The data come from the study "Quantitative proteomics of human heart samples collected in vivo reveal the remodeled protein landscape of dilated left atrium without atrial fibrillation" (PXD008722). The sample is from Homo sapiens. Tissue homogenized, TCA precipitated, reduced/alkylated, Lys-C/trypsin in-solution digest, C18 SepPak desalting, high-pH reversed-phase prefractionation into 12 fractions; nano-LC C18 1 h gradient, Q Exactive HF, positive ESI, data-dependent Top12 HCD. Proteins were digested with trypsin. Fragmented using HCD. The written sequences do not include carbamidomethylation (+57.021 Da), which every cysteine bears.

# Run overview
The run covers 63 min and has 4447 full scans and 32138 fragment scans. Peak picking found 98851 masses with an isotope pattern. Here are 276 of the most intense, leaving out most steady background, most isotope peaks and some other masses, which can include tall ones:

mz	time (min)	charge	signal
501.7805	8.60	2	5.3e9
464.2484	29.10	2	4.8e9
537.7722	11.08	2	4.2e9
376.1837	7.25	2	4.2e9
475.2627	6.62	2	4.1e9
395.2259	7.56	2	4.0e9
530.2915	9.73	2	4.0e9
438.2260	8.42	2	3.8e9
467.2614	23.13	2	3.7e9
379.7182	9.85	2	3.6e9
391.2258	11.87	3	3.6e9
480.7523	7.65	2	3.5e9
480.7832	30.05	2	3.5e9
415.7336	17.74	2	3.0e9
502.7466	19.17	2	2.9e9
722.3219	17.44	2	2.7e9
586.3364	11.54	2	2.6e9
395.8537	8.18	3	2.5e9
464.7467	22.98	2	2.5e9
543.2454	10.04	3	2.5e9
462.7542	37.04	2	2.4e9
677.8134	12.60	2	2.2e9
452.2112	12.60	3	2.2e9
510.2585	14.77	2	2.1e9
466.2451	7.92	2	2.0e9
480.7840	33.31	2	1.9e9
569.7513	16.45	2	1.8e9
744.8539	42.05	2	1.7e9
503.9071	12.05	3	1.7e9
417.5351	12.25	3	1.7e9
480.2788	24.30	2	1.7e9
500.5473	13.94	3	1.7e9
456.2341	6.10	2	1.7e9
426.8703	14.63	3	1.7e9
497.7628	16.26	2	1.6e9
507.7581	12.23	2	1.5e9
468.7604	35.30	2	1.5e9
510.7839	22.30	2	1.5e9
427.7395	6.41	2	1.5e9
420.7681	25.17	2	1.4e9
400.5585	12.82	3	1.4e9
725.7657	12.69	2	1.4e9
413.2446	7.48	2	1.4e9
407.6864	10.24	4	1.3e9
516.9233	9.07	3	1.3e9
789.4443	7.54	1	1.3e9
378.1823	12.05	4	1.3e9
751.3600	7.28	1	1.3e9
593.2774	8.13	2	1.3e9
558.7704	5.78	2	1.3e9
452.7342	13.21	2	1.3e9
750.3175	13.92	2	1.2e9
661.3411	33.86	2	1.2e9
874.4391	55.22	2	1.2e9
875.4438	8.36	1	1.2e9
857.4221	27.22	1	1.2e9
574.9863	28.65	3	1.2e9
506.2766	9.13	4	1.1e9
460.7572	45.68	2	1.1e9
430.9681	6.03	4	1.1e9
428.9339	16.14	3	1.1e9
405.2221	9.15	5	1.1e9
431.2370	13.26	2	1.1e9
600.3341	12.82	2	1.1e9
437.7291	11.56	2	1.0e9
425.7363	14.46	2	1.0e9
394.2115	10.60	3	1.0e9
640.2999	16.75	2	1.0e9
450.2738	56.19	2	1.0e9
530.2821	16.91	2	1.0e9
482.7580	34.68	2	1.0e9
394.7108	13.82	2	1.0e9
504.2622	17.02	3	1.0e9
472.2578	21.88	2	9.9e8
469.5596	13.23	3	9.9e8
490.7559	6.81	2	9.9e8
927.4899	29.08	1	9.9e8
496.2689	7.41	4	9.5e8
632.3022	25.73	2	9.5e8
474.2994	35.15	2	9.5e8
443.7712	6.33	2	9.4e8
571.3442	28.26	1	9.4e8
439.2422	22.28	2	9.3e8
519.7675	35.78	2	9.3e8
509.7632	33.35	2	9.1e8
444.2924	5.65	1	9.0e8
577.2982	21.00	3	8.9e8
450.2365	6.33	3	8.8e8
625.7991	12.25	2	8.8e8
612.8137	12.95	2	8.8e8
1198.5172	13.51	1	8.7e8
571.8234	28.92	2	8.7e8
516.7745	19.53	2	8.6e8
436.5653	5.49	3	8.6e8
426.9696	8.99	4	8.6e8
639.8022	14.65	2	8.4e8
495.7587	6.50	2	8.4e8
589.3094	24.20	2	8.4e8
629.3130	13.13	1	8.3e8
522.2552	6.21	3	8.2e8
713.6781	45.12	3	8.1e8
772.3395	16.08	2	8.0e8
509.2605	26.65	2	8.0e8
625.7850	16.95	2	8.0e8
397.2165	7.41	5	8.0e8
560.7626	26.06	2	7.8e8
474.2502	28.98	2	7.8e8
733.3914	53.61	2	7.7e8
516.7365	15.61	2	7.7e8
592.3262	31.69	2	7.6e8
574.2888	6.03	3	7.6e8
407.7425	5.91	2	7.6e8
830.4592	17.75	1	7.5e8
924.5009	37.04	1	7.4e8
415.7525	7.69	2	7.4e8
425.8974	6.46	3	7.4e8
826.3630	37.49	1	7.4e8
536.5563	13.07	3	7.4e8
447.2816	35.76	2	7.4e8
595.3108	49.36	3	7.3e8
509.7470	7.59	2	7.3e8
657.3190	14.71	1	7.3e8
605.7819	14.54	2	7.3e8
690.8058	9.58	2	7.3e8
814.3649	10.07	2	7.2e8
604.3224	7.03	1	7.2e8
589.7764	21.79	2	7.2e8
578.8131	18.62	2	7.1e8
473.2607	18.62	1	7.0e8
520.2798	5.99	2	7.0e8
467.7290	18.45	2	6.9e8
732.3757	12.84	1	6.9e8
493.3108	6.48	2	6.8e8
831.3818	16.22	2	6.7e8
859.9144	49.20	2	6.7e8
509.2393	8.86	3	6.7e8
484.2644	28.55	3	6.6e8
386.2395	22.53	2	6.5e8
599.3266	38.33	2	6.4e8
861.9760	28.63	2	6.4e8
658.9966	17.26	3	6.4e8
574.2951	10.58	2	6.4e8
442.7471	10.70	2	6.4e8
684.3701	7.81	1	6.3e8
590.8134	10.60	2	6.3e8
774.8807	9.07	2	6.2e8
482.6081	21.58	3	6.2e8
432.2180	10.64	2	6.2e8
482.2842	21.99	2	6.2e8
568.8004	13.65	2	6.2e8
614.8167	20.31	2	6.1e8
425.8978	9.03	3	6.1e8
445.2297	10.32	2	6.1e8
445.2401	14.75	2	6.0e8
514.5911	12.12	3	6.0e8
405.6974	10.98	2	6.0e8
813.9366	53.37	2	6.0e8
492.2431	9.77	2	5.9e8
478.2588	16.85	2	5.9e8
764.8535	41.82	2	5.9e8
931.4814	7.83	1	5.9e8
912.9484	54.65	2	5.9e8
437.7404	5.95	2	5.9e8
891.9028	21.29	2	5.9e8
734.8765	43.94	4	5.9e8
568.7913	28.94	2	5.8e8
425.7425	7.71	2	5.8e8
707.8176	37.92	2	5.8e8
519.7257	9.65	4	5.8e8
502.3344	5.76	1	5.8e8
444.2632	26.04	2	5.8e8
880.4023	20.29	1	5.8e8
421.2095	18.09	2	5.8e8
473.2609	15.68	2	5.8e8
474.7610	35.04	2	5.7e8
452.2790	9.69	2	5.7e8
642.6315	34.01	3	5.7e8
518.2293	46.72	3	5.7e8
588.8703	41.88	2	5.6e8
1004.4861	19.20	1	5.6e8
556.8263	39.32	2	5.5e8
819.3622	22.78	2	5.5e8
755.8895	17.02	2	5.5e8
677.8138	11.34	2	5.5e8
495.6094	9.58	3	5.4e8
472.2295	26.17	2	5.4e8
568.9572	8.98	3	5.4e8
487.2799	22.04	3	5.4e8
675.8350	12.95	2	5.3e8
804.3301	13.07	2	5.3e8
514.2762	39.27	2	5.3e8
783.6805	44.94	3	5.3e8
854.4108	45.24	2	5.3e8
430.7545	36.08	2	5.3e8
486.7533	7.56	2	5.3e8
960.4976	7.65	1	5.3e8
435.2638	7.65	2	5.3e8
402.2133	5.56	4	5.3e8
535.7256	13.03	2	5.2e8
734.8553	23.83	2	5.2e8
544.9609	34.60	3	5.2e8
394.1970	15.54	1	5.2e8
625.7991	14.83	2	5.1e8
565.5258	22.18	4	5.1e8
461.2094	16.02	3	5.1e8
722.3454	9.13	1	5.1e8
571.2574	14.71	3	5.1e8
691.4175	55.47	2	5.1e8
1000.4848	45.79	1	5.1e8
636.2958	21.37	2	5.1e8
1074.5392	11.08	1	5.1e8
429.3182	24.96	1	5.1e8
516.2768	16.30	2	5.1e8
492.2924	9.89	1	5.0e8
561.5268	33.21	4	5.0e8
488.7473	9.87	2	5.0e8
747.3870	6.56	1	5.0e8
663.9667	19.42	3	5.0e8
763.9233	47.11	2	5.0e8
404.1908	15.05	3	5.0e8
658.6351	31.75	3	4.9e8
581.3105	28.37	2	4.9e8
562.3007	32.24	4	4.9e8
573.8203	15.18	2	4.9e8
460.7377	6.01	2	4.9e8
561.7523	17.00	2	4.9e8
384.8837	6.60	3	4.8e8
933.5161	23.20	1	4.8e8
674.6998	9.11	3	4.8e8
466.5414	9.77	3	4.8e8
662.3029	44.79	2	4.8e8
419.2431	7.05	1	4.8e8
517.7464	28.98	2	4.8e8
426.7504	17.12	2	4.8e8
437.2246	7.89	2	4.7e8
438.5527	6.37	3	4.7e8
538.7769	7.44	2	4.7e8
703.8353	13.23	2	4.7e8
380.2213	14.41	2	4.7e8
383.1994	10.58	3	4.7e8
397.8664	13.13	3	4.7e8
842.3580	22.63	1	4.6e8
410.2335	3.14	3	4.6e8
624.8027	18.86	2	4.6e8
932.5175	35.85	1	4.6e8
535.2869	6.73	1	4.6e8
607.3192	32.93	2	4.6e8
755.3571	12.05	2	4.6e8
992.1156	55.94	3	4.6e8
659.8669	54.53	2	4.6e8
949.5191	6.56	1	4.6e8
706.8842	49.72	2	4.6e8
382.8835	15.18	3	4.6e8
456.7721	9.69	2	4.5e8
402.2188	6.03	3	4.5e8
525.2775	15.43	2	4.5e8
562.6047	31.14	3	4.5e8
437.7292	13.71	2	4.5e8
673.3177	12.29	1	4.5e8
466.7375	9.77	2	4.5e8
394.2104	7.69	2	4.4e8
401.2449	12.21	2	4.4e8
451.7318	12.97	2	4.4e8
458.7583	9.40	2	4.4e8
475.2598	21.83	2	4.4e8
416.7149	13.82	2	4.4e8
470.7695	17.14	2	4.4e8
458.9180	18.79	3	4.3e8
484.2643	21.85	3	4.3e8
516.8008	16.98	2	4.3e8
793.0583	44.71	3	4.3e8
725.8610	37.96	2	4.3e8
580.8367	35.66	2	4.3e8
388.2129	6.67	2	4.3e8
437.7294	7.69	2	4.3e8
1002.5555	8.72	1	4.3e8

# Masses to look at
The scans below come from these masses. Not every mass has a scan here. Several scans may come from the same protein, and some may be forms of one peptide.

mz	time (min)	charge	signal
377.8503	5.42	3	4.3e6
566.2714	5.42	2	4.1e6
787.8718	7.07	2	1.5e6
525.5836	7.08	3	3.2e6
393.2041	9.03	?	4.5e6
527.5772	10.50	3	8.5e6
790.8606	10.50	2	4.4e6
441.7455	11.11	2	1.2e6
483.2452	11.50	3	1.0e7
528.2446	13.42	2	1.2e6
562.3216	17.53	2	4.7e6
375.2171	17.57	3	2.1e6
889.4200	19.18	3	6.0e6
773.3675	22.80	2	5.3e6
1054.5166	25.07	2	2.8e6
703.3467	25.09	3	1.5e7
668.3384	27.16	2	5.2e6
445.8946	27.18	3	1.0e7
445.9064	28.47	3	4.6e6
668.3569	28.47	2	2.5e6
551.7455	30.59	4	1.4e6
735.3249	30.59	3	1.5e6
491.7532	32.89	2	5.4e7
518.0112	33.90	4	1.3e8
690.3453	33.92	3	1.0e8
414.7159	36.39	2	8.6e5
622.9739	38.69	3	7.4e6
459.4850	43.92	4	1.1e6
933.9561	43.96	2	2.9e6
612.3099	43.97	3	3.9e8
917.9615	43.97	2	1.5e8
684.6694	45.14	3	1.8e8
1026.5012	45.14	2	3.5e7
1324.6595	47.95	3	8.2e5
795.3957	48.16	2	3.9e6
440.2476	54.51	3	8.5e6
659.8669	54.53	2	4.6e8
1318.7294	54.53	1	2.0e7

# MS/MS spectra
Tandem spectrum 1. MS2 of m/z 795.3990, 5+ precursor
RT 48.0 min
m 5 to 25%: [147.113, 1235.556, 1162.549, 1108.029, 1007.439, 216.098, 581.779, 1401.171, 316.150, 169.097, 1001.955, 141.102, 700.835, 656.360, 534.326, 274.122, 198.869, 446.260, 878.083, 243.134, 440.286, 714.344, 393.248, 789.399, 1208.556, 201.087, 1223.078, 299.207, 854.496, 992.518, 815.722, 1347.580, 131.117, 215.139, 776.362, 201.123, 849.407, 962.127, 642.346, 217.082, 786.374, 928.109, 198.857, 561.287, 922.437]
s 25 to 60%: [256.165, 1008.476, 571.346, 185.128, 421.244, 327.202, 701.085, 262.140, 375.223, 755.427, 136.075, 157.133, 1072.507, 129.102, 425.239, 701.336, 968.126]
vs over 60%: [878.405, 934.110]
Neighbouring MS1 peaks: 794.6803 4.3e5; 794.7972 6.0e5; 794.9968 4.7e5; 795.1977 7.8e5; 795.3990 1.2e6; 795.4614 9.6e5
First choice: LAAAISEVVSQTPASTTQAGAPPRDTSQSDKDLDDALDK selected as M+3 (prob. 85%)
Protein: Calpastatin (CAST, P20810)
Peak labels:
934.110	y27³⁺
256.165	b3
1008.476	y18²⁺
185.128	b2
327.202	b4
262.140	y2
375.223	y3
755.427	b8
157.133	a2
1072.507	y20²⁺
129.102	y1-H2O
147.113	y1
1108.029	y21²⁺
316.150	int. SEV
656.360	b7
446.260	y4
878.083	y25³⁺
440.286	b5
789.399	y7
299.207	a4
854.496	b9
561.287	y5

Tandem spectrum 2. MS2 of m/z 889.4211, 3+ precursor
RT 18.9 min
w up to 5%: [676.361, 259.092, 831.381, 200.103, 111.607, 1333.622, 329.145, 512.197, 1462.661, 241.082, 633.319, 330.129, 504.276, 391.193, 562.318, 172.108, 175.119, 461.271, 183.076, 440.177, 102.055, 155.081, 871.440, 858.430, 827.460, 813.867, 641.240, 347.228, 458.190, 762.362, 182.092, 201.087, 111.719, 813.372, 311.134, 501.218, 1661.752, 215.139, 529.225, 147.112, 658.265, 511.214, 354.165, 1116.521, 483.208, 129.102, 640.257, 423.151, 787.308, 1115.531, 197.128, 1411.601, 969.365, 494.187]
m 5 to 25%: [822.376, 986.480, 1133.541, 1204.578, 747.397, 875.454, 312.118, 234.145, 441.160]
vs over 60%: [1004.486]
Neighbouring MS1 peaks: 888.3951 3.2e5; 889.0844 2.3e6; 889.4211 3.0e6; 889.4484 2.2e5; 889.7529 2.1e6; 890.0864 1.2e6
First choice: ELEEISERLEEASGATSAQIEMN[+0.9840]K selected as M+1 (prob. 50%) or ELEEISERLEEASGATSAQ[+0.9840]IEMNK selected as M+1 (prob. 10%)
Protein: Myosin-13 (MYH13, Q9UKX3), if the peptide is right
Peak labels for the first candidate:
1004.486	y9-H2O
822.376	b15²⁺
986.480	b8
312.118	int. EEA-H2O
259.092	int. EE
831.381	y16-H2O²⁺
200.103	int. AQ
241.082	int. EE-H2O
330.129	int. EEA
172.108	int. AQ-CO
183.076	int. EA-H2O
102.055	a1
813.867	b15-NH3²⁺
201.087	int. EA
813.372	b15-H2O²⁺
501.218	b4
1661.752	y16-H2O
215.139	a2
147.112	y1
354.165	b3-H2O
483.208	b4-H2O
129.102	y1-H2O

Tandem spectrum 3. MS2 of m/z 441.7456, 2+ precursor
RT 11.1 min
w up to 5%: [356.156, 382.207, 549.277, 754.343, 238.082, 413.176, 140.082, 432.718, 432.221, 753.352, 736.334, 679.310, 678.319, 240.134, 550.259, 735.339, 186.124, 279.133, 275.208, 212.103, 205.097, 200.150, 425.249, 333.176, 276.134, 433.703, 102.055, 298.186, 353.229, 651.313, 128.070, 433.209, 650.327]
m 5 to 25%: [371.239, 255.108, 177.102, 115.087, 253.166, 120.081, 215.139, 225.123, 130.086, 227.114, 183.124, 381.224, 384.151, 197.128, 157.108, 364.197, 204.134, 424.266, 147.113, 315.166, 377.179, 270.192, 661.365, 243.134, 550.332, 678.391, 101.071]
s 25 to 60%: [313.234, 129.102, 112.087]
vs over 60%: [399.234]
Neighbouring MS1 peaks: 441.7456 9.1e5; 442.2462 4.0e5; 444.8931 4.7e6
First choice: GFQFQKK (prob. 90%)
Protein: Laminin subunit alpha-4 (LAMA4, Q16363)
Peak labels:
129.102	y1-H2O
177.102	a2
120.081	Imm-F
130.086	y1-NH3
147.113	y1
661.365	y5-NH3
550.332	y4
678.391	y5
101.071	Imm-Q
275.208	y2
205.097	b2

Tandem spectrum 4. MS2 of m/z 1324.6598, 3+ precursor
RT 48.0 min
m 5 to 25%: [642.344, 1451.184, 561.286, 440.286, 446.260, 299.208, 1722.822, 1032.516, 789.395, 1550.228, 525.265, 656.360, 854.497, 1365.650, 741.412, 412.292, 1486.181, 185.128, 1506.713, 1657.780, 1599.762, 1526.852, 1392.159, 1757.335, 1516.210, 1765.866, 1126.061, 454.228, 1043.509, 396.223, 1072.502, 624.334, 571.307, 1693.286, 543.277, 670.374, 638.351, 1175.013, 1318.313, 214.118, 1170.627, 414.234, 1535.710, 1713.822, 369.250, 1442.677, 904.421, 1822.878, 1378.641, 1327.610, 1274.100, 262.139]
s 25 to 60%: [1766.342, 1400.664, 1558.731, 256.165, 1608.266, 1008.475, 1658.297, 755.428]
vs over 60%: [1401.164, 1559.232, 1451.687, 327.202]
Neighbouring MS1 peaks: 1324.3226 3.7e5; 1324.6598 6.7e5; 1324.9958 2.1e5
First choice: LAAAISEVVSQTPASTTQAGAPPRDTSQSDKDLDDALDK selected as M+2 (prob. 85%)
Protein: Calpastatin (CAST, P20810)
Peak labels:
1401.164	y27²⁺ isotope
1559.232	y30²⁺ isotope
1451.687	y28²⁺ isotope
327.202	b4
1400.664	y27²⁺
1558.731	y30²⁺
256.165	b3
1608.266	y31²⁺
1008.475	y18²⁺
755.428	b8
1451.184	y28²⁺
561.286	y5
440.286	b5
446.260	y4
299.208	a4
1032.516	y9
789.395	y7
1550.228	y30-NH3²⁺
656.360	b7
854.497	b9
412.292	a5
185.128	b2
1506.713	y29-NH3²⁺
1599.762	y31-NH3²⁺
1392.159	y27-NH3²⁺
1757.335	y34-NH3²⁺
1072.502	y20²⁺
543.277	y5-H2O
638.351	b7-H2O
1318.313	prec-NH3³⁺
214.118	int. AAA
1170.627	b12
414.234	int. VVSQ
1713.822	y33-NH3²⁺
1442.677	y28-NH3²⁺
904.421	y8
262.139	y2

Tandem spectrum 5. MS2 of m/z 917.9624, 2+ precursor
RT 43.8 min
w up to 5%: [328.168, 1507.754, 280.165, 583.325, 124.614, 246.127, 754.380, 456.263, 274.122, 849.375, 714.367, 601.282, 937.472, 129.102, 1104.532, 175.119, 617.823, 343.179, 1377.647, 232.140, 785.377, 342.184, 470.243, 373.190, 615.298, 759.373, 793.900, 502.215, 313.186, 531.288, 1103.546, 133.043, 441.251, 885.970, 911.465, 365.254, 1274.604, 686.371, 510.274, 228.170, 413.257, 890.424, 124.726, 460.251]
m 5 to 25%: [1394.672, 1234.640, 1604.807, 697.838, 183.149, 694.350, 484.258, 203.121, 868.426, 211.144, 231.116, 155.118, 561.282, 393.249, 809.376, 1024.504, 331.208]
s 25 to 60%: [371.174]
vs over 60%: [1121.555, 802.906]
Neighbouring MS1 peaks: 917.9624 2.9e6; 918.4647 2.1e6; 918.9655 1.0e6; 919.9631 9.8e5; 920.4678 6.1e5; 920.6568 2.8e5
First choice: VMPICLPSKDYAEVGR (prob. 99%)
Protein: Haptoglobin (HP, P00738)
Peak labels:
1121.555	y10
802.906	y14²⁺
371.174	int. PIC
1394.672	y12
1234.640	y11
1604.807	y14
697.838	y12²⁺
183.149	int. PI-CO
694.350	y6
484.258	int. PICL
203.121	a2
868.426	y15²⁺
211.144	int. PI
231.116	b2
561.282	y10²⁺
809.376	y7
1024.504	y9
331.208	y3
328.168	b3
1507.754	y13
246.127	int. IC-CO
754.380	y13²⁺
274.122	int. IC
714.367	b6
601.282	b5
937.472	y8
1104.532	y10-NH3
175.119	y1
617.823	y11²⁺
1377.647	y12-NH3
232.140	y2
342.184	int. MPI
793.900	y14-H2O²⁺
502.215	int. MPIC
313.186	int. PSK
531.288	y5
1103.546	y10-H2O
133.043	Imm-C(cam)
441.251	b4
686.371	a6
413.257	a4
460.251	y4

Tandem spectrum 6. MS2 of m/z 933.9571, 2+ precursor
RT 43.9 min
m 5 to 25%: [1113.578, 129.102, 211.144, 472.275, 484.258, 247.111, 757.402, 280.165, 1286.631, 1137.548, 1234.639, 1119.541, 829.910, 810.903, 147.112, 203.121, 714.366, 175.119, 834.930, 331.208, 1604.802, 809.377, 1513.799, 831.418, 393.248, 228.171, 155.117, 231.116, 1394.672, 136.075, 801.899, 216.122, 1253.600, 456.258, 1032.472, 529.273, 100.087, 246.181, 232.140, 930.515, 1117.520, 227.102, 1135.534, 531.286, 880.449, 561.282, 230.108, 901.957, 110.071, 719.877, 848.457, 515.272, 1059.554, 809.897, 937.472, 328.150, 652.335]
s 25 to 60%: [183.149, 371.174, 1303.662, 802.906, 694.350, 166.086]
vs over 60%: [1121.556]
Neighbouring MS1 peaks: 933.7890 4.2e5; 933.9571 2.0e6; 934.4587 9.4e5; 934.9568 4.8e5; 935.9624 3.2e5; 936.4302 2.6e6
First choice: no peptide assigned

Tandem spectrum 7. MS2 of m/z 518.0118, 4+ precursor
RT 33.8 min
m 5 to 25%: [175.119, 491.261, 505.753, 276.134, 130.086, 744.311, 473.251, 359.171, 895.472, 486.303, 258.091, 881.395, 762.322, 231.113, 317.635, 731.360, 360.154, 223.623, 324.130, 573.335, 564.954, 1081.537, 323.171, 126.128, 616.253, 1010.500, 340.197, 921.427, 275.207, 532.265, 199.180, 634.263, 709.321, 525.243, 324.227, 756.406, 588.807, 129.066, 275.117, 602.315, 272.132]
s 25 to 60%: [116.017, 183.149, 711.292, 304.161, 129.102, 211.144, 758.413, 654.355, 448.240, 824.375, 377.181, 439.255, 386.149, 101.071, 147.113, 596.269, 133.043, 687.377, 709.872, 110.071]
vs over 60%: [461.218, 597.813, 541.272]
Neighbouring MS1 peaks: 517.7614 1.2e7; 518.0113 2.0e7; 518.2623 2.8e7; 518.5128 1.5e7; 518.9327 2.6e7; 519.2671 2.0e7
First choice: QFTPCQLLADHANSPNKK (prob. 99%)
Protein: Trifunctional enzyme subunit alpha, mitochondrial (HADHA, P40939)
Peak labels:
597.813	y11²⁺
541.272	y10²⁺
129.102	y1-H2O
758.413	y7
654.355	y12²⁺
448.240	y8²⁺
377.181	b3
386.149	int. PCQ
101.071	a1
147.113	y1
133.043	Imm-C(cam)
687.377	y6
709.872	y13-NH3²⁺
110.071	Imm-H
505.753	y9²⁺
276.134	b2
130.086	y1-NH3
744.311	b6-H2O
359.171	b3-H2O
895.472	y8
486.303	y4
258.091	int. PC
762.322	b6
360.154	b3-NH3
324.130	int. ADH
573.335	y5
564.954	y15³⁺
1081.537	y10
616.253	b5-H2O
1010.500	y9
340.197	int. PNK
275.207	y2
532.265	y10-H2O²⁺
634.263	b5
588.807	y11-H2O²⁺

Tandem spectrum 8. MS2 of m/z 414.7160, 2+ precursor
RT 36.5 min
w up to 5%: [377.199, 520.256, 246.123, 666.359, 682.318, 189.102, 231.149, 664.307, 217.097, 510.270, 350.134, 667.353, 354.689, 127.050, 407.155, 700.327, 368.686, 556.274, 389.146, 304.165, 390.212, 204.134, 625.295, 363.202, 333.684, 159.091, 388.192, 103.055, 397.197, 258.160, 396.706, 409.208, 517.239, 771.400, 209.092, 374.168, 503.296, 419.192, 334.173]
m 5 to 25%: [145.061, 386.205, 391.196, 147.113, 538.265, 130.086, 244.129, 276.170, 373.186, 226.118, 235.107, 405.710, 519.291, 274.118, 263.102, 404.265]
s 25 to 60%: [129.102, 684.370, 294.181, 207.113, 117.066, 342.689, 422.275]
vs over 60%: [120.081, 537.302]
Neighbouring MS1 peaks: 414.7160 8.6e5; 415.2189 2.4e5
First choice: GSFDKFK (prob. 99%)
Protein: Superoxide dismutase [Mn], mitochondrial (SOD2, P04179)
Peak labels:
120.081	Imm-F
537.302	y4
129.102	y1-H2O
684.370	y5
294.181	y2
207.113	int. SF-CO
117.066	a2
342.689	y5²⁺
422.275	y3
145.061	b2
386.205	y6²⁺
391.196	int. FDK
147.113	y1
538.265	int. FDKF
130.086	y1-NH3
244.129	int. DK
276.170	y2-H2O
235.107	int. SF
405.710	prec-H2O²⁺
519.291	y4-H2O
274.118	b3-H2O
263.102	int. FD
404.265	y3-H2O
377.199	y6-H2O²⁺
666.359	y5-H2O
682.318	b6
664.307	b6-H2O
217.097	int. SF-H2O
350.134	int. SFD
127.050	b2-H2O
407.155	b4
389.146	b4-H2O
333.684	y5-H2O²⁺
517.239	b5-H2O
771.400	y6
334.173	y5-NH3²⁺

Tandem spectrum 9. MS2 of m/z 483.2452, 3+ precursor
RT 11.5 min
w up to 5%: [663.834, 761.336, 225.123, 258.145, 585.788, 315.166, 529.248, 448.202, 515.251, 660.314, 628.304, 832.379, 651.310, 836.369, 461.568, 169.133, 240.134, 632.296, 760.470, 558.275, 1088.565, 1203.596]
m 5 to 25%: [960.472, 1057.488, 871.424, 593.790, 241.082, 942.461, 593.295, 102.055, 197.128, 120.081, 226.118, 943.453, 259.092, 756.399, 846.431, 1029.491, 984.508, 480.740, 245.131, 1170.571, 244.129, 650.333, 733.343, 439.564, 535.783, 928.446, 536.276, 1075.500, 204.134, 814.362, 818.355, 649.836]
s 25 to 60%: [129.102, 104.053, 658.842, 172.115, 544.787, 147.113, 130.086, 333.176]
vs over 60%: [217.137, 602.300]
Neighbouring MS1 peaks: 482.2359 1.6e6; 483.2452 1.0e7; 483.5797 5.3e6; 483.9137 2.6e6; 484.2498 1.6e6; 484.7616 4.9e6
First choice: MIDKNLREDGEK (prob. 99%)
Protein: Guanine nucleotide-binding protein G(i) subunit alpha-2 (GNAI2, P04899)
Peak labels:
217.137	a2
602.300	b5
129.102	y1-H2O
104.053	Imm-M
658.842	y11²⁺
544.787	y9²⁺
147.113	y1
130.086	y1-NH3
333.176	y3
960.472	y8
593.790	y10-NH3²⁺
942.461	y8-H2O
593.295	y10-H2O²⁺
102.055	Imm-E
943.453	y8-NH3
846.431	y7
480.740	y8²⁺
245.131	b2
244.129	int. DK
650.333	y11-NH3²⁺
733.343	y6
439.564	y11³⁺
535.783	y9-H2O²⁺
536.276	y9-NH3²⁺
649.836	y11-H2O²⁺
258.145	y2-H2O
315.166	y3-H2O
448.202	y4
651.310	b11²⁺
558.275	b9²⁺
1088.565	y9
1203.596	y10

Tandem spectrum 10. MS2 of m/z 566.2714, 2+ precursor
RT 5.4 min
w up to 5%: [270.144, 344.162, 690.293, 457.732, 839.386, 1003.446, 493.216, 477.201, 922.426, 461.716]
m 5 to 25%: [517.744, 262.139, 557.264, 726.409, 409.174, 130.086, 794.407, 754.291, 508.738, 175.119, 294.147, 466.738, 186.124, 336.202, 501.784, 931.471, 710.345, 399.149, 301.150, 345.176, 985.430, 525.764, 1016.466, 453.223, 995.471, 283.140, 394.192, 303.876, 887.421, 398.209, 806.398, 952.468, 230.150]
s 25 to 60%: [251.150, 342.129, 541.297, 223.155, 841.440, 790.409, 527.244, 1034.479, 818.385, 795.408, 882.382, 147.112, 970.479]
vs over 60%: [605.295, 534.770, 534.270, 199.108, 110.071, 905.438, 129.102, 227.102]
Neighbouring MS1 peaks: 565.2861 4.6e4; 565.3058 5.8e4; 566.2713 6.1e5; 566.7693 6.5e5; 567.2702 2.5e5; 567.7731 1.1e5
First choice: PEDGKPVM[+15.9949]DK (prob. 99%)
Protein: Calpastatin (CAST, P20810)
Peak labels:
605.295	y5
534.770	prec-CH4SO²⁺ isotope
534.270	prec-CH4SO²⁺
199.108	a2
905.438	y8
129.102	y1-H2O
227.102	b2
342.129	b3
541.297	y5-CH4SO
841.440	y8-CH4SO
790.409	y7
527.244	b5
1034.479	y9
147.112	y1
970.479	y9-CH4SO
517.744	y9²⁺
262.139	y2
557.264	prec-H2O²⁺
726.409	y7-CH4SO
409.174	y3
130.086	y1-NH3
508.738	y9-H2O²⁺
294.147	y5-H2O²⁺
186.124	int. GK
399.149	b4
301.150	int. DGK
345.176	y3-CH4SO
985.430	b9
1016.466	y9-H2O
453.223	y8²⁺
887.421	y8-H2O
806.398	b8-CH4SO
344.162	int. PVM[+15.9949]
493.216	b9²⁺

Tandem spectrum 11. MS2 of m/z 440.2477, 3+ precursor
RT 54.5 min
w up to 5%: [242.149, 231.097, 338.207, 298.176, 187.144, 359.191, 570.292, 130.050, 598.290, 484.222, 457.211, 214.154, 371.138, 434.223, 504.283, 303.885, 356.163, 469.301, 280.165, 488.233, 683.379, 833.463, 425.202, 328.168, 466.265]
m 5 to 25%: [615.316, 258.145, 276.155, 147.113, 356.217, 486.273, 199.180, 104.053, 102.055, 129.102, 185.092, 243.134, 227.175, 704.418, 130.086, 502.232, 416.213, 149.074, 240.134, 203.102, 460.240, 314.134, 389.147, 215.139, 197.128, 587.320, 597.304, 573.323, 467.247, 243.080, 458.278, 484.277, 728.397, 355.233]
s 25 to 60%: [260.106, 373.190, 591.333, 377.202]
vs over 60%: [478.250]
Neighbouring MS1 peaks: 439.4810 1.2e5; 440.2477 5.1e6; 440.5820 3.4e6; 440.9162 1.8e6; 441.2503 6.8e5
First choice: MQLLEIITTEK (prob. 99%)
Protein: Trifunctional enzyme subunit alpha, mitochondrial (HADHA, P40939)
Peak labels:
478.250	y4
260.106	b2
373.190	b3
591.333	y5
377.202	y3
615.316	b5
258.145	y2-H2O
276.155	y2
147.113	y1
356.217	int. LLE
486.273	b4
199.180	int. LL-CO
104.053	Imm-M
102.055	Imm-E
129.102	y1-H2O
185.092	int. TT-H2O
243.134	int. LE
227.175	int. LL
704.418	y6
130.086	y1-NH3
203.102	int. TT
460.240	y4-H2O
215.139	int. IT
197.128	int. IT-H2O
587.320	a5
597.304	b5-H2O
573.323	y5-H2O
243.080	b2-NH3
458.278	a4
484.277	int. QLLE
728.397	b6
355.233	int. QLL
242.149	int. QL
231.097	int. TE
338.207	int. LLE-H2O
187.144	int. IT-CO
359.191	y3-H2O
598.290	b5-NH3
214.154	int. QL-CO
356.163	b3-NH3
469.301	int. LLEI
833.463	y7

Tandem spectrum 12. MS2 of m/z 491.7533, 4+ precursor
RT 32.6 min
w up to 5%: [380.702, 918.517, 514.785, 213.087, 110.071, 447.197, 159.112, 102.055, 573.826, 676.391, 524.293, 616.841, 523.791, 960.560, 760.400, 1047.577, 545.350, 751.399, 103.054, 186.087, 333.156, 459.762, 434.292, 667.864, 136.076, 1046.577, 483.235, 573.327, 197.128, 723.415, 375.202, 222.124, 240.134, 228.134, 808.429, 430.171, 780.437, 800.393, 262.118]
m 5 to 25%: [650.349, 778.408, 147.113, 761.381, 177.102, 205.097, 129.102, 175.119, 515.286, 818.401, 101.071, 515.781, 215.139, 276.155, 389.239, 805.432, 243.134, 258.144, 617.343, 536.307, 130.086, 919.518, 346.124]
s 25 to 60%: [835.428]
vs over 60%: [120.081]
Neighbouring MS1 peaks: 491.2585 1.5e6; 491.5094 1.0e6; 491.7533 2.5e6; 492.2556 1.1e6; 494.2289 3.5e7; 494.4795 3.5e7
First choice: LEEASGATSAQIEMNKKR selected as M+1 (prob. 90%)
Protein: Myosin-13 (MYH13, Q9UKX3)
Peak labels:
175.119	y1
515.286	y8-H2O²⁺ isotope
101.071	Imm-Q
215.139	a2
805.432	y6
243.134	b2
919.518	y7 isotope
918.517	y7
514.785	y8-H2O²⁺
102.055	Imm-E
676.391	y5
524.293	y8²⁺ isotope
523.791	y8²⁺
1047.577	y8 isotope
545.350	y4
459.762	y7²⁺
1046.577	y8

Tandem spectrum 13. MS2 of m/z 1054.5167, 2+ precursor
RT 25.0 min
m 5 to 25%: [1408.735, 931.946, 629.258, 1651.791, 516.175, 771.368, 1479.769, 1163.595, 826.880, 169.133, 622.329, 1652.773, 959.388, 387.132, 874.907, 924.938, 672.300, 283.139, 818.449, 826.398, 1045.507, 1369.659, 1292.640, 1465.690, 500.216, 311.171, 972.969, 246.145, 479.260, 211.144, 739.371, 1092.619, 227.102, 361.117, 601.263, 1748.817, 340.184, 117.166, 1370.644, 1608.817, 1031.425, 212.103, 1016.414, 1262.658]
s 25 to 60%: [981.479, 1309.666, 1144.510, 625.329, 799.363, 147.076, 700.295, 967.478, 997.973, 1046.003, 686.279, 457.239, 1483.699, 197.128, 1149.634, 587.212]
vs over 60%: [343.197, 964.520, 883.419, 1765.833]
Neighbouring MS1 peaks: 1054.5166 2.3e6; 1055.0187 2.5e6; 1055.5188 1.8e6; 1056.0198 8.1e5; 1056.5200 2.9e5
First choice: LPECEAVCGKPKNPANPVQ (prob. 99%)
Protein: Haptoglobin (HP, P00738) (or a close relative)
Peak labels:
343.197	y3
964.520	y9
883.419	b16²⁺
1765.833	b16
981.479	b18²⁺
1309.666	y12
1144.510	b10
625.329	y6
799.363	b7
147.076	y1
700.295	b6
997.973	y18²⁺
1046.003	prec-NH3²⁺
686.279	int. PECEAV
457.239	y4
1483.699	b13
197.128	int. PV
1149.634	y11
587.212	int. PECEA
1408.735	y13
931.946	b17²⁺
629.258	b5
1651.791	b15
516.175	int. PECE
771.368	a7
1479.769	y14
169.133	int. PV-CO
622.329	int. PKNPAN
959.388	b8
387.132	int. PEC
874.907	b16-NH3²⁺
672.300	a6
283.139	int. NPA
826.398	b15²⁺
1045.507	prec-H2O²⁺
1369.659	b12
1292.640	y12-NH3
1465.690	b13-H2O
500.216	b4
311.171	int. NPV
972.969	b18-NH3²⁺
246.145	y2
479.260	int. PANPV
211.144	b2
739.371	y7
1092.619	y10
227.102	int. PE
361.117	int. CEA
601.263	a5
1748.817	b16-NH3
340.184	b3
1608.817	y15
212.103	int. NP
1016.414	b9

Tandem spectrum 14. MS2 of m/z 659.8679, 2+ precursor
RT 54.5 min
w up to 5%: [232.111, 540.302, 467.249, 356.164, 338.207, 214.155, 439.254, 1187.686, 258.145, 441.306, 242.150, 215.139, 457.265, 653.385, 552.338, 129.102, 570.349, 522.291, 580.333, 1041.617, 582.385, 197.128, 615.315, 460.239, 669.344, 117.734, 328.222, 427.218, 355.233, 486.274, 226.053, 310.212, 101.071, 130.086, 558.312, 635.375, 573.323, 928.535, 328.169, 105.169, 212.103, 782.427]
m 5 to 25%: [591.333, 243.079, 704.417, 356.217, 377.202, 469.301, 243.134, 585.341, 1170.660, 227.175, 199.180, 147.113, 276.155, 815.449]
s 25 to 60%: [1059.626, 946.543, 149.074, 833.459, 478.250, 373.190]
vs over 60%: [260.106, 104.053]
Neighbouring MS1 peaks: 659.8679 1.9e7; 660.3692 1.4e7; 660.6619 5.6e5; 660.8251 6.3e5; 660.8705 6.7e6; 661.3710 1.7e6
Same neutral mass as scan 11, at another charge and at about the same time. Recurring here: scan 11's b5, y1, y2, y3, y4, y5, y6 and y7.
First choice: MQLLEIITTEK (prob. 99%)
Protein: Trifunctional enzyme subunit alpha, mitochondrial (HADHA, P40939)
Peak labels:
260.106	b2
104.053	Imm-M
1059.626	y9
946.543	y8
833.459	y7
478.250	y4
373.190	b3
591.333	y5
243.079	b2-NH3
704.417	y6
356.217	int. LLE
377.202	y3
469.301	int. LLEI
243.134	int. LE
585.341	y10-H2O²⁺
1170.660	y10-NH3
227.175	int. LL
199.180	int. LL-CO
147.113	y1
276.155	y2
815.449	y7-H2O
232.111	a2
356.164	b3-NH3
338.207	int. LLE-H2O
214.155	int. QL-CO
1187.686	y10
258.145	y2-H2O
242.150	int. QL
215.139	int. IT
457.265	int. EIIT
129.102	y1-H2O
1041.617	y9-H2O
197.128	int. IT-H2O
615.315	b5
460.239	y4-H2O
328.222	int. IIT
355.233	int. QLL
486.274	b4
310.212	int. IIT-H2O
101.071	Imm-Q
130.086	y1-NH3
573.323	y5-H2O
928.535	y8-H2O

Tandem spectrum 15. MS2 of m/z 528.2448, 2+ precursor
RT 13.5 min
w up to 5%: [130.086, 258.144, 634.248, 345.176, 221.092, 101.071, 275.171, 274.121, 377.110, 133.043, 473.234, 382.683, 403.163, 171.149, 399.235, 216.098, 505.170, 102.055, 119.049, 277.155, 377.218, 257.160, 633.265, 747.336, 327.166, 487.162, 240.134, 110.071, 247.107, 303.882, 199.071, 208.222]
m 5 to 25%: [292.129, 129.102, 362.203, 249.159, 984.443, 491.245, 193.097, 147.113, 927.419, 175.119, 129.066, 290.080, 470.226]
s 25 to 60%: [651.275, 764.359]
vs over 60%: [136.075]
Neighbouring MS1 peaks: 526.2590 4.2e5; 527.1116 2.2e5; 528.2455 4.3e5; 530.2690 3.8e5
First choice: AGYLCESQK (prob. 99%)
Protein: Trifunctional enzyme subunit alpha, mitochondrial (HADHA, P40939)
Peak labels:
136.075	Imm-Y
651.275	y5
764.359	y6
292.129	b3
129.102	y1-H2O
362.203	y3
249.159	int. YL-CO
984.443	y8
491.245	y4
193.097	int. GY-CO
147.113	y1
927.419	y7
129.066	b2
290.080	int. CE
130.086	y1-NH3
258.144	y2-NH3
634.248	y5-NH3
345.176	y3-NH3
221.092	int. GY
101.071	a2
275.171	y2
274.121	b3-H2O
377.110	int. CES
133.043	Imm-C(cam)
473.234	y4-H2O
382.683	y6²⁺
403.163	int. LCE
216.098	int. SQ
505.170	int. CESQ
102.055	Imm-E
277.155	int. YL
257.160	y2-H2O
633.265	y5-H2O
747.336	y6-NH3

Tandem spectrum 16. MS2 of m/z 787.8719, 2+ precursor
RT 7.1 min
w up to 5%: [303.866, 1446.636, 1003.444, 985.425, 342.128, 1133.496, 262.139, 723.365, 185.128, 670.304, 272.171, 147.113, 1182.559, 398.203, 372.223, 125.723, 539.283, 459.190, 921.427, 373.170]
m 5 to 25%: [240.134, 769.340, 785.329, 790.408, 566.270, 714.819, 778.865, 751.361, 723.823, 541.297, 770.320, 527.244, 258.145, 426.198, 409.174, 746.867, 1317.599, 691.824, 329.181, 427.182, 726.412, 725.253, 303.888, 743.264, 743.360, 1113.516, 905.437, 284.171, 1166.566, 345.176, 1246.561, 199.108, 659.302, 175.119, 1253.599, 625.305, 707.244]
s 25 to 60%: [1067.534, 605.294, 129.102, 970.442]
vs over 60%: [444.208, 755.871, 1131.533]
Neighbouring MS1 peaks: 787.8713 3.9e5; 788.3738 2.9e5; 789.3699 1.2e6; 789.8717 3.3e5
Against scan 10, this peptide measures about 443.20 Da heavier. Shared peaks include that scan's y1, y2, y3, y5, y7 and y8. Shifted by that mass, divided by the ion's charge: scan 10's b2 to 670.304 (b6 here), b3 to 785.329 (b7 here), b5 to 970.442 (b9 here), b9²⁺ to 714.819 (b13²⁺ here).
First choice: KEADPEDGKPVM[+15.9949]DK (prob. 99%)
Protein: Calpastatin (CAST, P20810)
Peak labels:
444.208	b4
755.871	prec-CH4SO²⁺
1131.533	y10
1067.534	y10-CH4SO
605.294	y5
129.102	y1-H2O
970.442	b9
240.134	b2-H2O
785.329	b7
790.408	y7
566.270	y10²⁺
714.819	b13²⁺
778.865	prec-H2O²⁺
723.823	y13²⁺
541.297	y5-CH4SO
527.244	int. PEDGK
258.145	b2
426.198	b4-H2O
409.174	y3
1317.599	y12
691.824	y13-CH4SO²⁺
329.181	b3
427.182	b4-NH3
726.412	y7-CH4SO
1113.516	y10-H2O
905.437	y8
1166.566	b11
345.176	y3-CH4SO
1246.561	y11
659.302	y12²⁺
1253.599	y12-CH4SO
1446.636	y13
342.128	int. DPE
262.139	y2
670.304	b6
147.113	y1
1182.559	y11-CH4SO
398.203	int. DGKP
459.190	int. PVM[+15.9949]D

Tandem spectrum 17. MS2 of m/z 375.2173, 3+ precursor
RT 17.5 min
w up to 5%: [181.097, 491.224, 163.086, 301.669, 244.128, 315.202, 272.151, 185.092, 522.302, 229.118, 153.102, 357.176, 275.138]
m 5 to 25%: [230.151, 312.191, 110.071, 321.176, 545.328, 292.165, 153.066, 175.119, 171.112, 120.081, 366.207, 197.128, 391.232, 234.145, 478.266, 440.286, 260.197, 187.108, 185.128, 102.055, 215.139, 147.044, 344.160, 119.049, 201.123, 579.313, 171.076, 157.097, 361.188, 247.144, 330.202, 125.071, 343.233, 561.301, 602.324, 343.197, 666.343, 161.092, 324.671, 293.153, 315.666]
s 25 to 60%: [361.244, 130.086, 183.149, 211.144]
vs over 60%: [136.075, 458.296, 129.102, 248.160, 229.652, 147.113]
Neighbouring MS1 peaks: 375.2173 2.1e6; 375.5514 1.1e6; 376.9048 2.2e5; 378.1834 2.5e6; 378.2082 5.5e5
First choice: YKVSTSPLTK (prob. 99%)
Protein: Thioredoxin-related transmembrane protein 2 (TMX2, Q9Y320)
Peak labels:
136.075	Imm-Y
458.296	y4
129.102	y1-H2O
248.160	y2
229.652	y4²⁺
147.113	y1
361.244	y3
130.086	y1-NH3
183.149	int. PL-CO
211.144	int. PL
230.151	y2-H2O
312.191	int. PLT
545.328	y5
292.165	b2
197.128	int. LT-H2O
391.232	b3
478.266	b4
440.286	y4-H2O
187.108	int. VS
215.139	int. LT
579.313	b5
157.097	int. SP-CO
343.233	y3-H2O
561.301	b5-H2O
666.343	b6
324.671	b6-H2O²⁺
315.202	int. KVS
185.092	int. SP
275.138	b2-NH3

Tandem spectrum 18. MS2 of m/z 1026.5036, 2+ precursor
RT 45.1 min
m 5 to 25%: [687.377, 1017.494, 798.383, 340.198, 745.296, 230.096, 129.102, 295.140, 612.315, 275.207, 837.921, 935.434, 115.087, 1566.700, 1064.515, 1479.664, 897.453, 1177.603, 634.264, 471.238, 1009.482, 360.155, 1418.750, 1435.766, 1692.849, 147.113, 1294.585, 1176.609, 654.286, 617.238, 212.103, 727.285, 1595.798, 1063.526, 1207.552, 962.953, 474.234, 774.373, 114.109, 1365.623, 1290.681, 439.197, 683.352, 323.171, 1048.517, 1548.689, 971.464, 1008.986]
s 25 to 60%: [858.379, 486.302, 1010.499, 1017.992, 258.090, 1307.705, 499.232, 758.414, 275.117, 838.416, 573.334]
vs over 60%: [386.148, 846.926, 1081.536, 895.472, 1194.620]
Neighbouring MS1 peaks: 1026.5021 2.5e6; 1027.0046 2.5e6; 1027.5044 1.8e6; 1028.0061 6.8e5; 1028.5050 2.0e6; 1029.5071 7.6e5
Against scan 7, the neutral mass is about 17.03 Da lighter. Shared peaks include that scan's y2, y4, y5, y6, y7, y8, y9 and y10. Moved by the same mass: scan 7's b3 to 360.155, b5 to 617.238, b6 to 745.296.
First choice: [-17.0265]-QFTPCQLLADHANSPNKK (prob. 99%)
Protein: Trifunctional enzyme subunit alpha, mitochondrial (HADHA, P40939)
Peak labels:
386.148	int. PCQ
846.926	y15²⁺
1081.536	y10
895.472	y8
1194.620	y11
858.379	b7
486.302	y4
1010.499	y9
1017.992	prec-NH3²⁺
258.090	int. PC
1307.705	y12
499.232	int. PCQL
758.414	y7
838.416	y15-NH3²⁺
573.334	y5
687.377	y6
1017.494	prec-H2O²⁺
340.198	int. PNK
745.296	b6
230.096	int. PC-CO
129.102	y1-H2O
612.315	int. PCQLL
275.207	y2
837.921	y15-H2O²⁺
1566.700	b14
1064.515	y10-NH3
1479.664	b13
897.453	y16²⁺
1177.603	y11-NH3
360.155	b3
1435.766	y13
1692.849	y15
147.113	y1
1294.585	b11
1176.609	y11-H2O
617.238	b5
212.103	int. PN
727.285	b6-H2O
1595.798	y14
1063.526	y10-H2O
1365.623	b12
1290.681	y12-NH3
439.197	b4-H2O
683.352	int. PCQLLA
1548.689	b14-H2O
971.464	b8

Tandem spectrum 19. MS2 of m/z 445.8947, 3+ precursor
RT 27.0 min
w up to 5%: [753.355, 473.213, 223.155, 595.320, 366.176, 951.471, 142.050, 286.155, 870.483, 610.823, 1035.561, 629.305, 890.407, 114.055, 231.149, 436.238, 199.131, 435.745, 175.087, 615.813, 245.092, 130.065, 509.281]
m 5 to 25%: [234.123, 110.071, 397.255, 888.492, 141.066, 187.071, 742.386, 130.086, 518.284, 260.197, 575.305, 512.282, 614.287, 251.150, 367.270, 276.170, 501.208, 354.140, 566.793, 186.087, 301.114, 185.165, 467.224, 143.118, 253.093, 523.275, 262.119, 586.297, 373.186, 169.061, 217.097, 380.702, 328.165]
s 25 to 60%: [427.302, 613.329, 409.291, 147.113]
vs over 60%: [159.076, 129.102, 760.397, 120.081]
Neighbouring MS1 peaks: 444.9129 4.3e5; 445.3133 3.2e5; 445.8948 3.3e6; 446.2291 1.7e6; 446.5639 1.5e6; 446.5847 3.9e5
First choice: N[+0.9840]ANFKFTDHLK (prob. 98%)
Protein: Haptoglobin (HP, P00738)
Peak labels:
159.076	a2
129.102	y1-H2O
760.397	y6
120.081	Imm-F
613.329	y5
147.113	y1
234.123	int. NF-CO
110.071	Imm-H
397.255	y3
888.492	y7
187.071	b2
742.386	y6-H2O
130.086	y1-NH3
518.284	y8²⁺
260.197	y2
575.305	y9²⁺
512.282	y4
251.150	int. HL
276.170	int. FK
501.208	int. FTDH
354.140	int. TDH
566.793	y9-NH3²⁺
186.087	int. AN
301.114	b3
467.224	int. TDHL
253.093	int. DH
262.119	int. NF
169.061	b2-H2O
380.702	y6²⁺
223.155	int. HL-CO
595.320	y5-H2O
366.176	int. DHL
870.483	y7-H2O
610.823	y10²⁺
1035.561	y8
436.238	y7-NH3²⁺
199.131	y3²⁺
435.745	y7-H2O²⁺
509.281	y8-H2O²⁺

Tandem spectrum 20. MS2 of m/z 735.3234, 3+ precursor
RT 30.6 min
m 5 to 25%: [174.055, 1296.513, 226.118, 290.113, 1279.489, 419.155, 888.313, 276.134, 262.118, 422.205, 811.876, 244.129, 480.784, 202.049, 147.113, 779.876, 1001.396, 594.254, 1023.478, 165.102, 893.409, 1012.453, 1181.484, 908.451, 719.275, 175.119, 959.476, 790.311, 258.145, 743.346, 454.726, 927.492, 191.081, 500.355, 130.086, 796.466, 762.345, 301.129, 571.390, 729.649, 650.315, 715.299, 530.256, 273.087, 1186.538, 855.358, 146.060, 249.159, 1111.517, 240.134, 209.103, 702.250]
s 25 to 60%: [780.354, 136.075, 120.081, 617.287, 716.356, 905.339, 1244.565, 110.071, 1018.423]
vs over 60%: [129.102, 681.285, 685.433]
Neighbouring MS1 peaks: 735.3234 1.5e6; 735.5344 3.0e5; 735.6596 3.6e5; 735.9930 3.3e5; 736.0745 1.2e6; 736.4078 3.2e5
First choice: W[+31.9898]AEYHADIYDKVSGDM[+15.9949]QK (prob. 90%)
Protein: 14 kDa phosphohistidine phosphatase (PHPT1, Q9NRX4)
Peak labels:
129.102	y1-H2O
681.285	y6
780.354	y7
136.075	Imm-Y
617.287	y6-CH4SO
716.356	y7-CH4SO
905.339	b7
110.071	Imm-H
1018.423	b8
1296.513	b10
290.113	b2
419.155	b3
262.118	a2
422.205	y3
811.876	y14²⁺
244.129	int. DK
147.113	y1
779.876	y14-CH4SO²⁺
594.254	y5
1023.478	y9
893.409	y15²⁺
1181.484	b9
908.451	y8
719.275	b5
959.476	y9-CH4SO
790.311	b6
258.145	y2-NH3
743.346	y13²⁺
454.726	y8²⁺
191.081	a1
130.086	y1-NH3
762.345	b12²⁺
301.129	int. YH
729.649	prec-NH3³⁺
650.315	y11²⁺
530.256	y5-CH4SO
1186.538	y10
209.103	int. HA

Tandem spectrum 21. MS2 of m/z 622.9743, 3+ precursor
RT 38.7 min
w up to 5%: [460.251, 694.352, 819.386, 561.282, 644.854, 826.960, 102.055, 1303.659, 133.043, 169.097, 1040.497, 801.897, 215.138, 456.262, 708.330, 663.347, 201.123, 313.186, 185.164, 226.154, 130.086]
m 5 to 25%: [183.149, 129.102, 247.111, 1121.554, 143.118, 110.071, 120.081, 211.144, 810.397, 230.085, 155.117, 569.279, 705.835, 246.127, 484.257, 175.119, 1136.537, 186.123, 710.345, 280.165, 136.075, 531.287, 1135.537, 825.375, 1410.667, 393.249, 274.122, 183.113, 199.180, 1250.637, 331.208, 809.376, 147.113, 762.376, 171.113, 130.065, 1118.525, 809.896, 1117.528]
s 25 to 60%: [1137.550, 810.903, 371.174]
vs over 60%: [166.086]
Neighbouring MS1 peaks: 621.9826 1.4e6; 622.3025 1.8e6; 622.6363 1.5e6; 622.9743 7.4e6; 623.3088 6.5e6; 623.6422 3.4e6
First choice: no reliable match

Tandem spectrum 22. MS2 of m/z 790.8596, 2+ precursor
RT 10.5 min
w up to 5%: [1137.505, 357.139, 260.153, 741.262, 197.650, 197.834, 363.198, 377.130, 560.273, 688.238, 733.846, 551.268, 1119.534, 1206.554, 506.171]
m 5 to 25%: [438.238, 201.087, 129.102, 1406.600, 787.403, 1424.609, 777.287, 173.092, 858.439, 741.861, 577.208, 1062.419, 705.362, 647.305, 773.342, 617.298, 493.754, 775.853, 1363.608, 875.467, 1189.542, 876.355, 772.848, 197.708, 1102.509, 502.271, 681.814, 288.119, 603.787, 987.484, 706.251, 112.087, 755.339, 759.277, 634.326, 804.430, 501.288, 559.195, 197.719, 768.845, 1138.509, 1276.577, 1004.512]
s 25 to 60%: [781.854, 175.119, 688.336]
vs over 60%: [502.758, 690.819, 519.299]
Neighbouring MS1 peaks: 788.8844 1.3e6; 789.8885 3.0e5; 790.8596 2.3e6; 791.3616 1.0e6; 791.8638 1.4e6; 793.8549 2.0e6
First choice: AESSSDEAVADTSRR (prob. 99%)
Protein: Laminin subunit alpha-4 (LAMA4, Q16363)
Peak labels:
502.758	y9²⁺
690.819	y13²⁺
519.299	y4
781.854	prec-H2O²⁺
175.119	y1
688.336	y6-NH3
438.238	y8²⁺
201.087	b2
1406.600	b14
787.403	y7-NH3
777.287	b8
173.092	a2
858.439	y8-NH3
577.208	b6
1062.419	b11
705.362	y6
647.305	y12²⁺
617.298	y5-NH3
493.754	y9-H2O²⁺
1363.608	y13-NH3
875.467	y8
1189.542	y11-NH3
876.355	b9
1102.509	y10-NH3
502.271	y4-NH3
681.814	y13-H2O²⁺
288.119	b3
603.787	y11²⁺
987.484	y9-NH3
706.251	b7
112.087	Imm-R-NH3
755.339	y14²⁺
759.277	b8-H2O
634.326	y5
804.430	y7
501.288	y4-H2O
559.195	b6-H2O
1276.577	y12-NH3
1004.512	y9
357.139	b4-H2O
377.130	int. SSSD
560.273	y10²⁺
688.238	b7-H2O
551.268	y10-H2O²⁺
1119.534	y10

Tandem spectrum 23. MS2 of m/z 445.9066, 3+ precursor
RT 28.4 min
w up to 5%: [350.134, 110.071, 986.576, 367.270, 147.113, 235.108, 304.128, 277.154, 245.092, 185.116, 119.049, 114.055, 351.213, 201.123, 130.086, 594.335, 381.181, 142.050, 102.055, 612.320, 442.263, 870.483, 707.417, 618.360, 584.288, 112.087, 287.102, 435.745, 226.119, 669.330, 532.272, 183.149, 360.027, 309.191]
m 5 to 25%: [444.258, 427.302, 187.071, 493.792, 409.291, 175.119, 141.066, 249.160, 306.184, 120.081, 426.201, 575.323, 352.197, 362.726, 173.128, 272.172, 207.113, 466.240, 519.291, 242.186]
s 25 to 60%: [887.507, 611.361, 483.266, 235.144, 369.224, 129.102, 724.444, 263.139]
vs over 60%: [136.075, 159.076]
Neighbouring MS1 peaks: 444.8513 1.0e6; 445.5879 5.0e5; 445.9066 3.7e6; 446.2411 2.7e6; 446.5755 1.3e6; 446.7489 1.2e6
First choice: DAYVYLKNPPR (prob. 99%)
Protein: MICOS complex subunit MIC27 (APOOL, Q6UXV4)
Peak labels:
136.075	Imm-Y
159.076	a2
887.507	y7
611.361	y5
483.266	y4
235.144	int. YV-CO
369.224	y3
724.444	y6
263.139	int. YV
444.258	y7²⁺
187.071	b2
493.792	y8²⁺
175.119	y1
249.160	int. YL-CO
306.184	y5²⁺
426.201	int. YVY
575.323	y9²⁺
352.197	y3-NH3
362.726	y6²⁺
272.172	y2
207.113	int. AY-CO
466.240	y4-NH3
519.291	int. YLKN
242.186	int. LK
350.134	b3
986.576	y8
235.108	int. AY
277.154	int. YL
185.116	y3²⁺
351.213	y3-H2O
594.335	y5-NH3
870.483	y7-NH3
707.417	y6-NH3
112.087	Imm-R-NH3
435.745	y7-NH3²⁺

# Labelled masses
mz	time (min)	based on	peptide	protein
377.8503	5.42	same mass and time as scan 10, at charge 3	PEDGKPVM[+15.9949]DK	CAST
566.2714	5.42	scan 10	PEDGKPVM[+15.9949]DK	CAST
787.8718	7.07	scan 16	KEADPEDGKPVM[+15.9949]DK	CAST
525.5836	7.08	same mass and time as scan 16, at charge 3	KEADPEDGKPVM[+15.9949]DK	CAST
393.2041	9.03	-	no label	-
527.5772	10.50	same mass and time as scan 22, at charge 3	AESSSDEAVADTSRR	LAMA4
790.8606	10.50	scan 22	AESSSDEAVADTSRR	LAMA4
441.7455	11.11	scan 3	GFQFQKK	LAMA4
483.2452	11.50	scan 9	MIDKNLREDGEK	GNAI2
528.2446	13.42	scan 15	AGYLCESQK	HADHA
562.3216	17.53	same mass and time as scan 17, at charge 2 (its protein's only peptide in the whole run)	YKVSTSPLTK	TMX2 (rests on one peptide)
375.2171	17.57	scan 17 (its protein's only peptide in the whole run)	YKVSTSPLTK	TMX2 (rests on one peptide)
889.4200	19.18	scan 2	ELEEISERLEEASGATSAQIEMN[+0.9840]K selected as M+1 (only a guess)	MYH13, if the peptide is right
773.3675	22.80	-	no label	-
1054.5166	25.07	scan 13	LPECEAVCGKPKNPANPVQ	HP (or a close relative)
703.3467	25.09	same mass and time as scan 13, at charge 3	LPECEAVCGKPKNPANPVQ	HP (or a close relative)
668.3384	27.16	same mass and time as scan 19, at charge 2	N[+0.9840]ANFKFTDHLK	HP
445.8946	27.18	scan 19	N[+0.9840]ANFKFTDHLK	HP
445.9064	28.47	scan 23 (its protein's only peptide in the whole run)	DAYVYLKNPPR	APOOL (rests on one peptide)
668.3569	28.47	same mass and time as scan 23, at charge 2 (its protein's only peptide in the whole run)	DAYVYLKNPPR	APOOL (rests on one peptide)
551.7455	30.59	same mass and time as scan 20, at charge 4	W[+31.9898]AEYHADIYDKVSGDM[+15.9949]QK	PHPT1
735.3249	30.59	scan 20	W[+31.9898]AEYHADIYDKVSGDM[+15.9949]QK	PHPT1
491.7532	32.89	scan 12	LEEASGATSAQIEMNKKR selected as M+1	MYH13
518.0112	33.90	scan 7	QFTPCQLLADHANSPNKK	HADHA
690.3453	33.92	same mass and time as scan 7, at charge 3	QFTPCQLLADHANSPNKK	HADHA
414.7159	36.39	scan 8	GSFDKFK	SOD2
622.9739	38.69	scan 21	no label	-
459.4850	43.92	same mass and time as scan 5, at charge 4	VMPICLPSKDYAEVGR	HP
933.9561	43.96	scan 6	no label	-
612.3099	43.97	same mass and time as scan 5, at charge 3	VMPICLPSKDYAEVGR	HP
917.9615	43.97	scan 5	VMPICLPSKDYAEVGR	HP
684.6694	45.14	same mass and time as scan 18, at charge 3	[-17.0265]-QFTPCQLLADHANSPNKK	HADHA
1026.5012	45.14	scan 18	[-17.0265]-QFTPCQLLADHANSPNKK	HADHA
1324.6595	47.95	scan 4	LAAAISEVVSQTPASTTQAGAPPRDTSQSDKDLDDALDK selected as M+2	CAST
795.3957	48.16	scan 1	LAAAISEVVSQTPASTTQAGAPPRDTSQSDKDLDDALDK selected as M+3	CAST
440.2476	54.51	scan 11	MQLLEIITTEK	HADHA
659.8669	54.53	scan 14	MQLLEIITTEK	HADHA
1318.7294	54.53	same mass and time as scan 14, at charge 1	MQLLEIITTEK	HADHA

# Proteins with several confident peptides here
- Scans 1, 4, 10 and 16: 3 peptides of Calpastatin (CAST, P20810). These scans cover residues 444-457 and 535-573 of its 708 residues.
- Scans 3 and 22: 2 peptides of Laminin subunit alpha-4 (LAMA4, Q16363). These scans cover residues 683-697 and 1204-1210 of its 1823 residues.
- Scans 5, 13 and 19: 3 peptides of Haptoglobin (HP, P00738). These scans cover residues 142-160, 262-277 and 287-297 of its 406 residues. 1 of the peptides could also come from a close relative.
- Scans 7, 11, 14, 15 and 18: 3 peptides of Trifunctional enzyme subunit alpha, mitochondrial (HADHA, P40939). These scans cover residues 318-326, 506-516 and 743-760 of its 763 residues.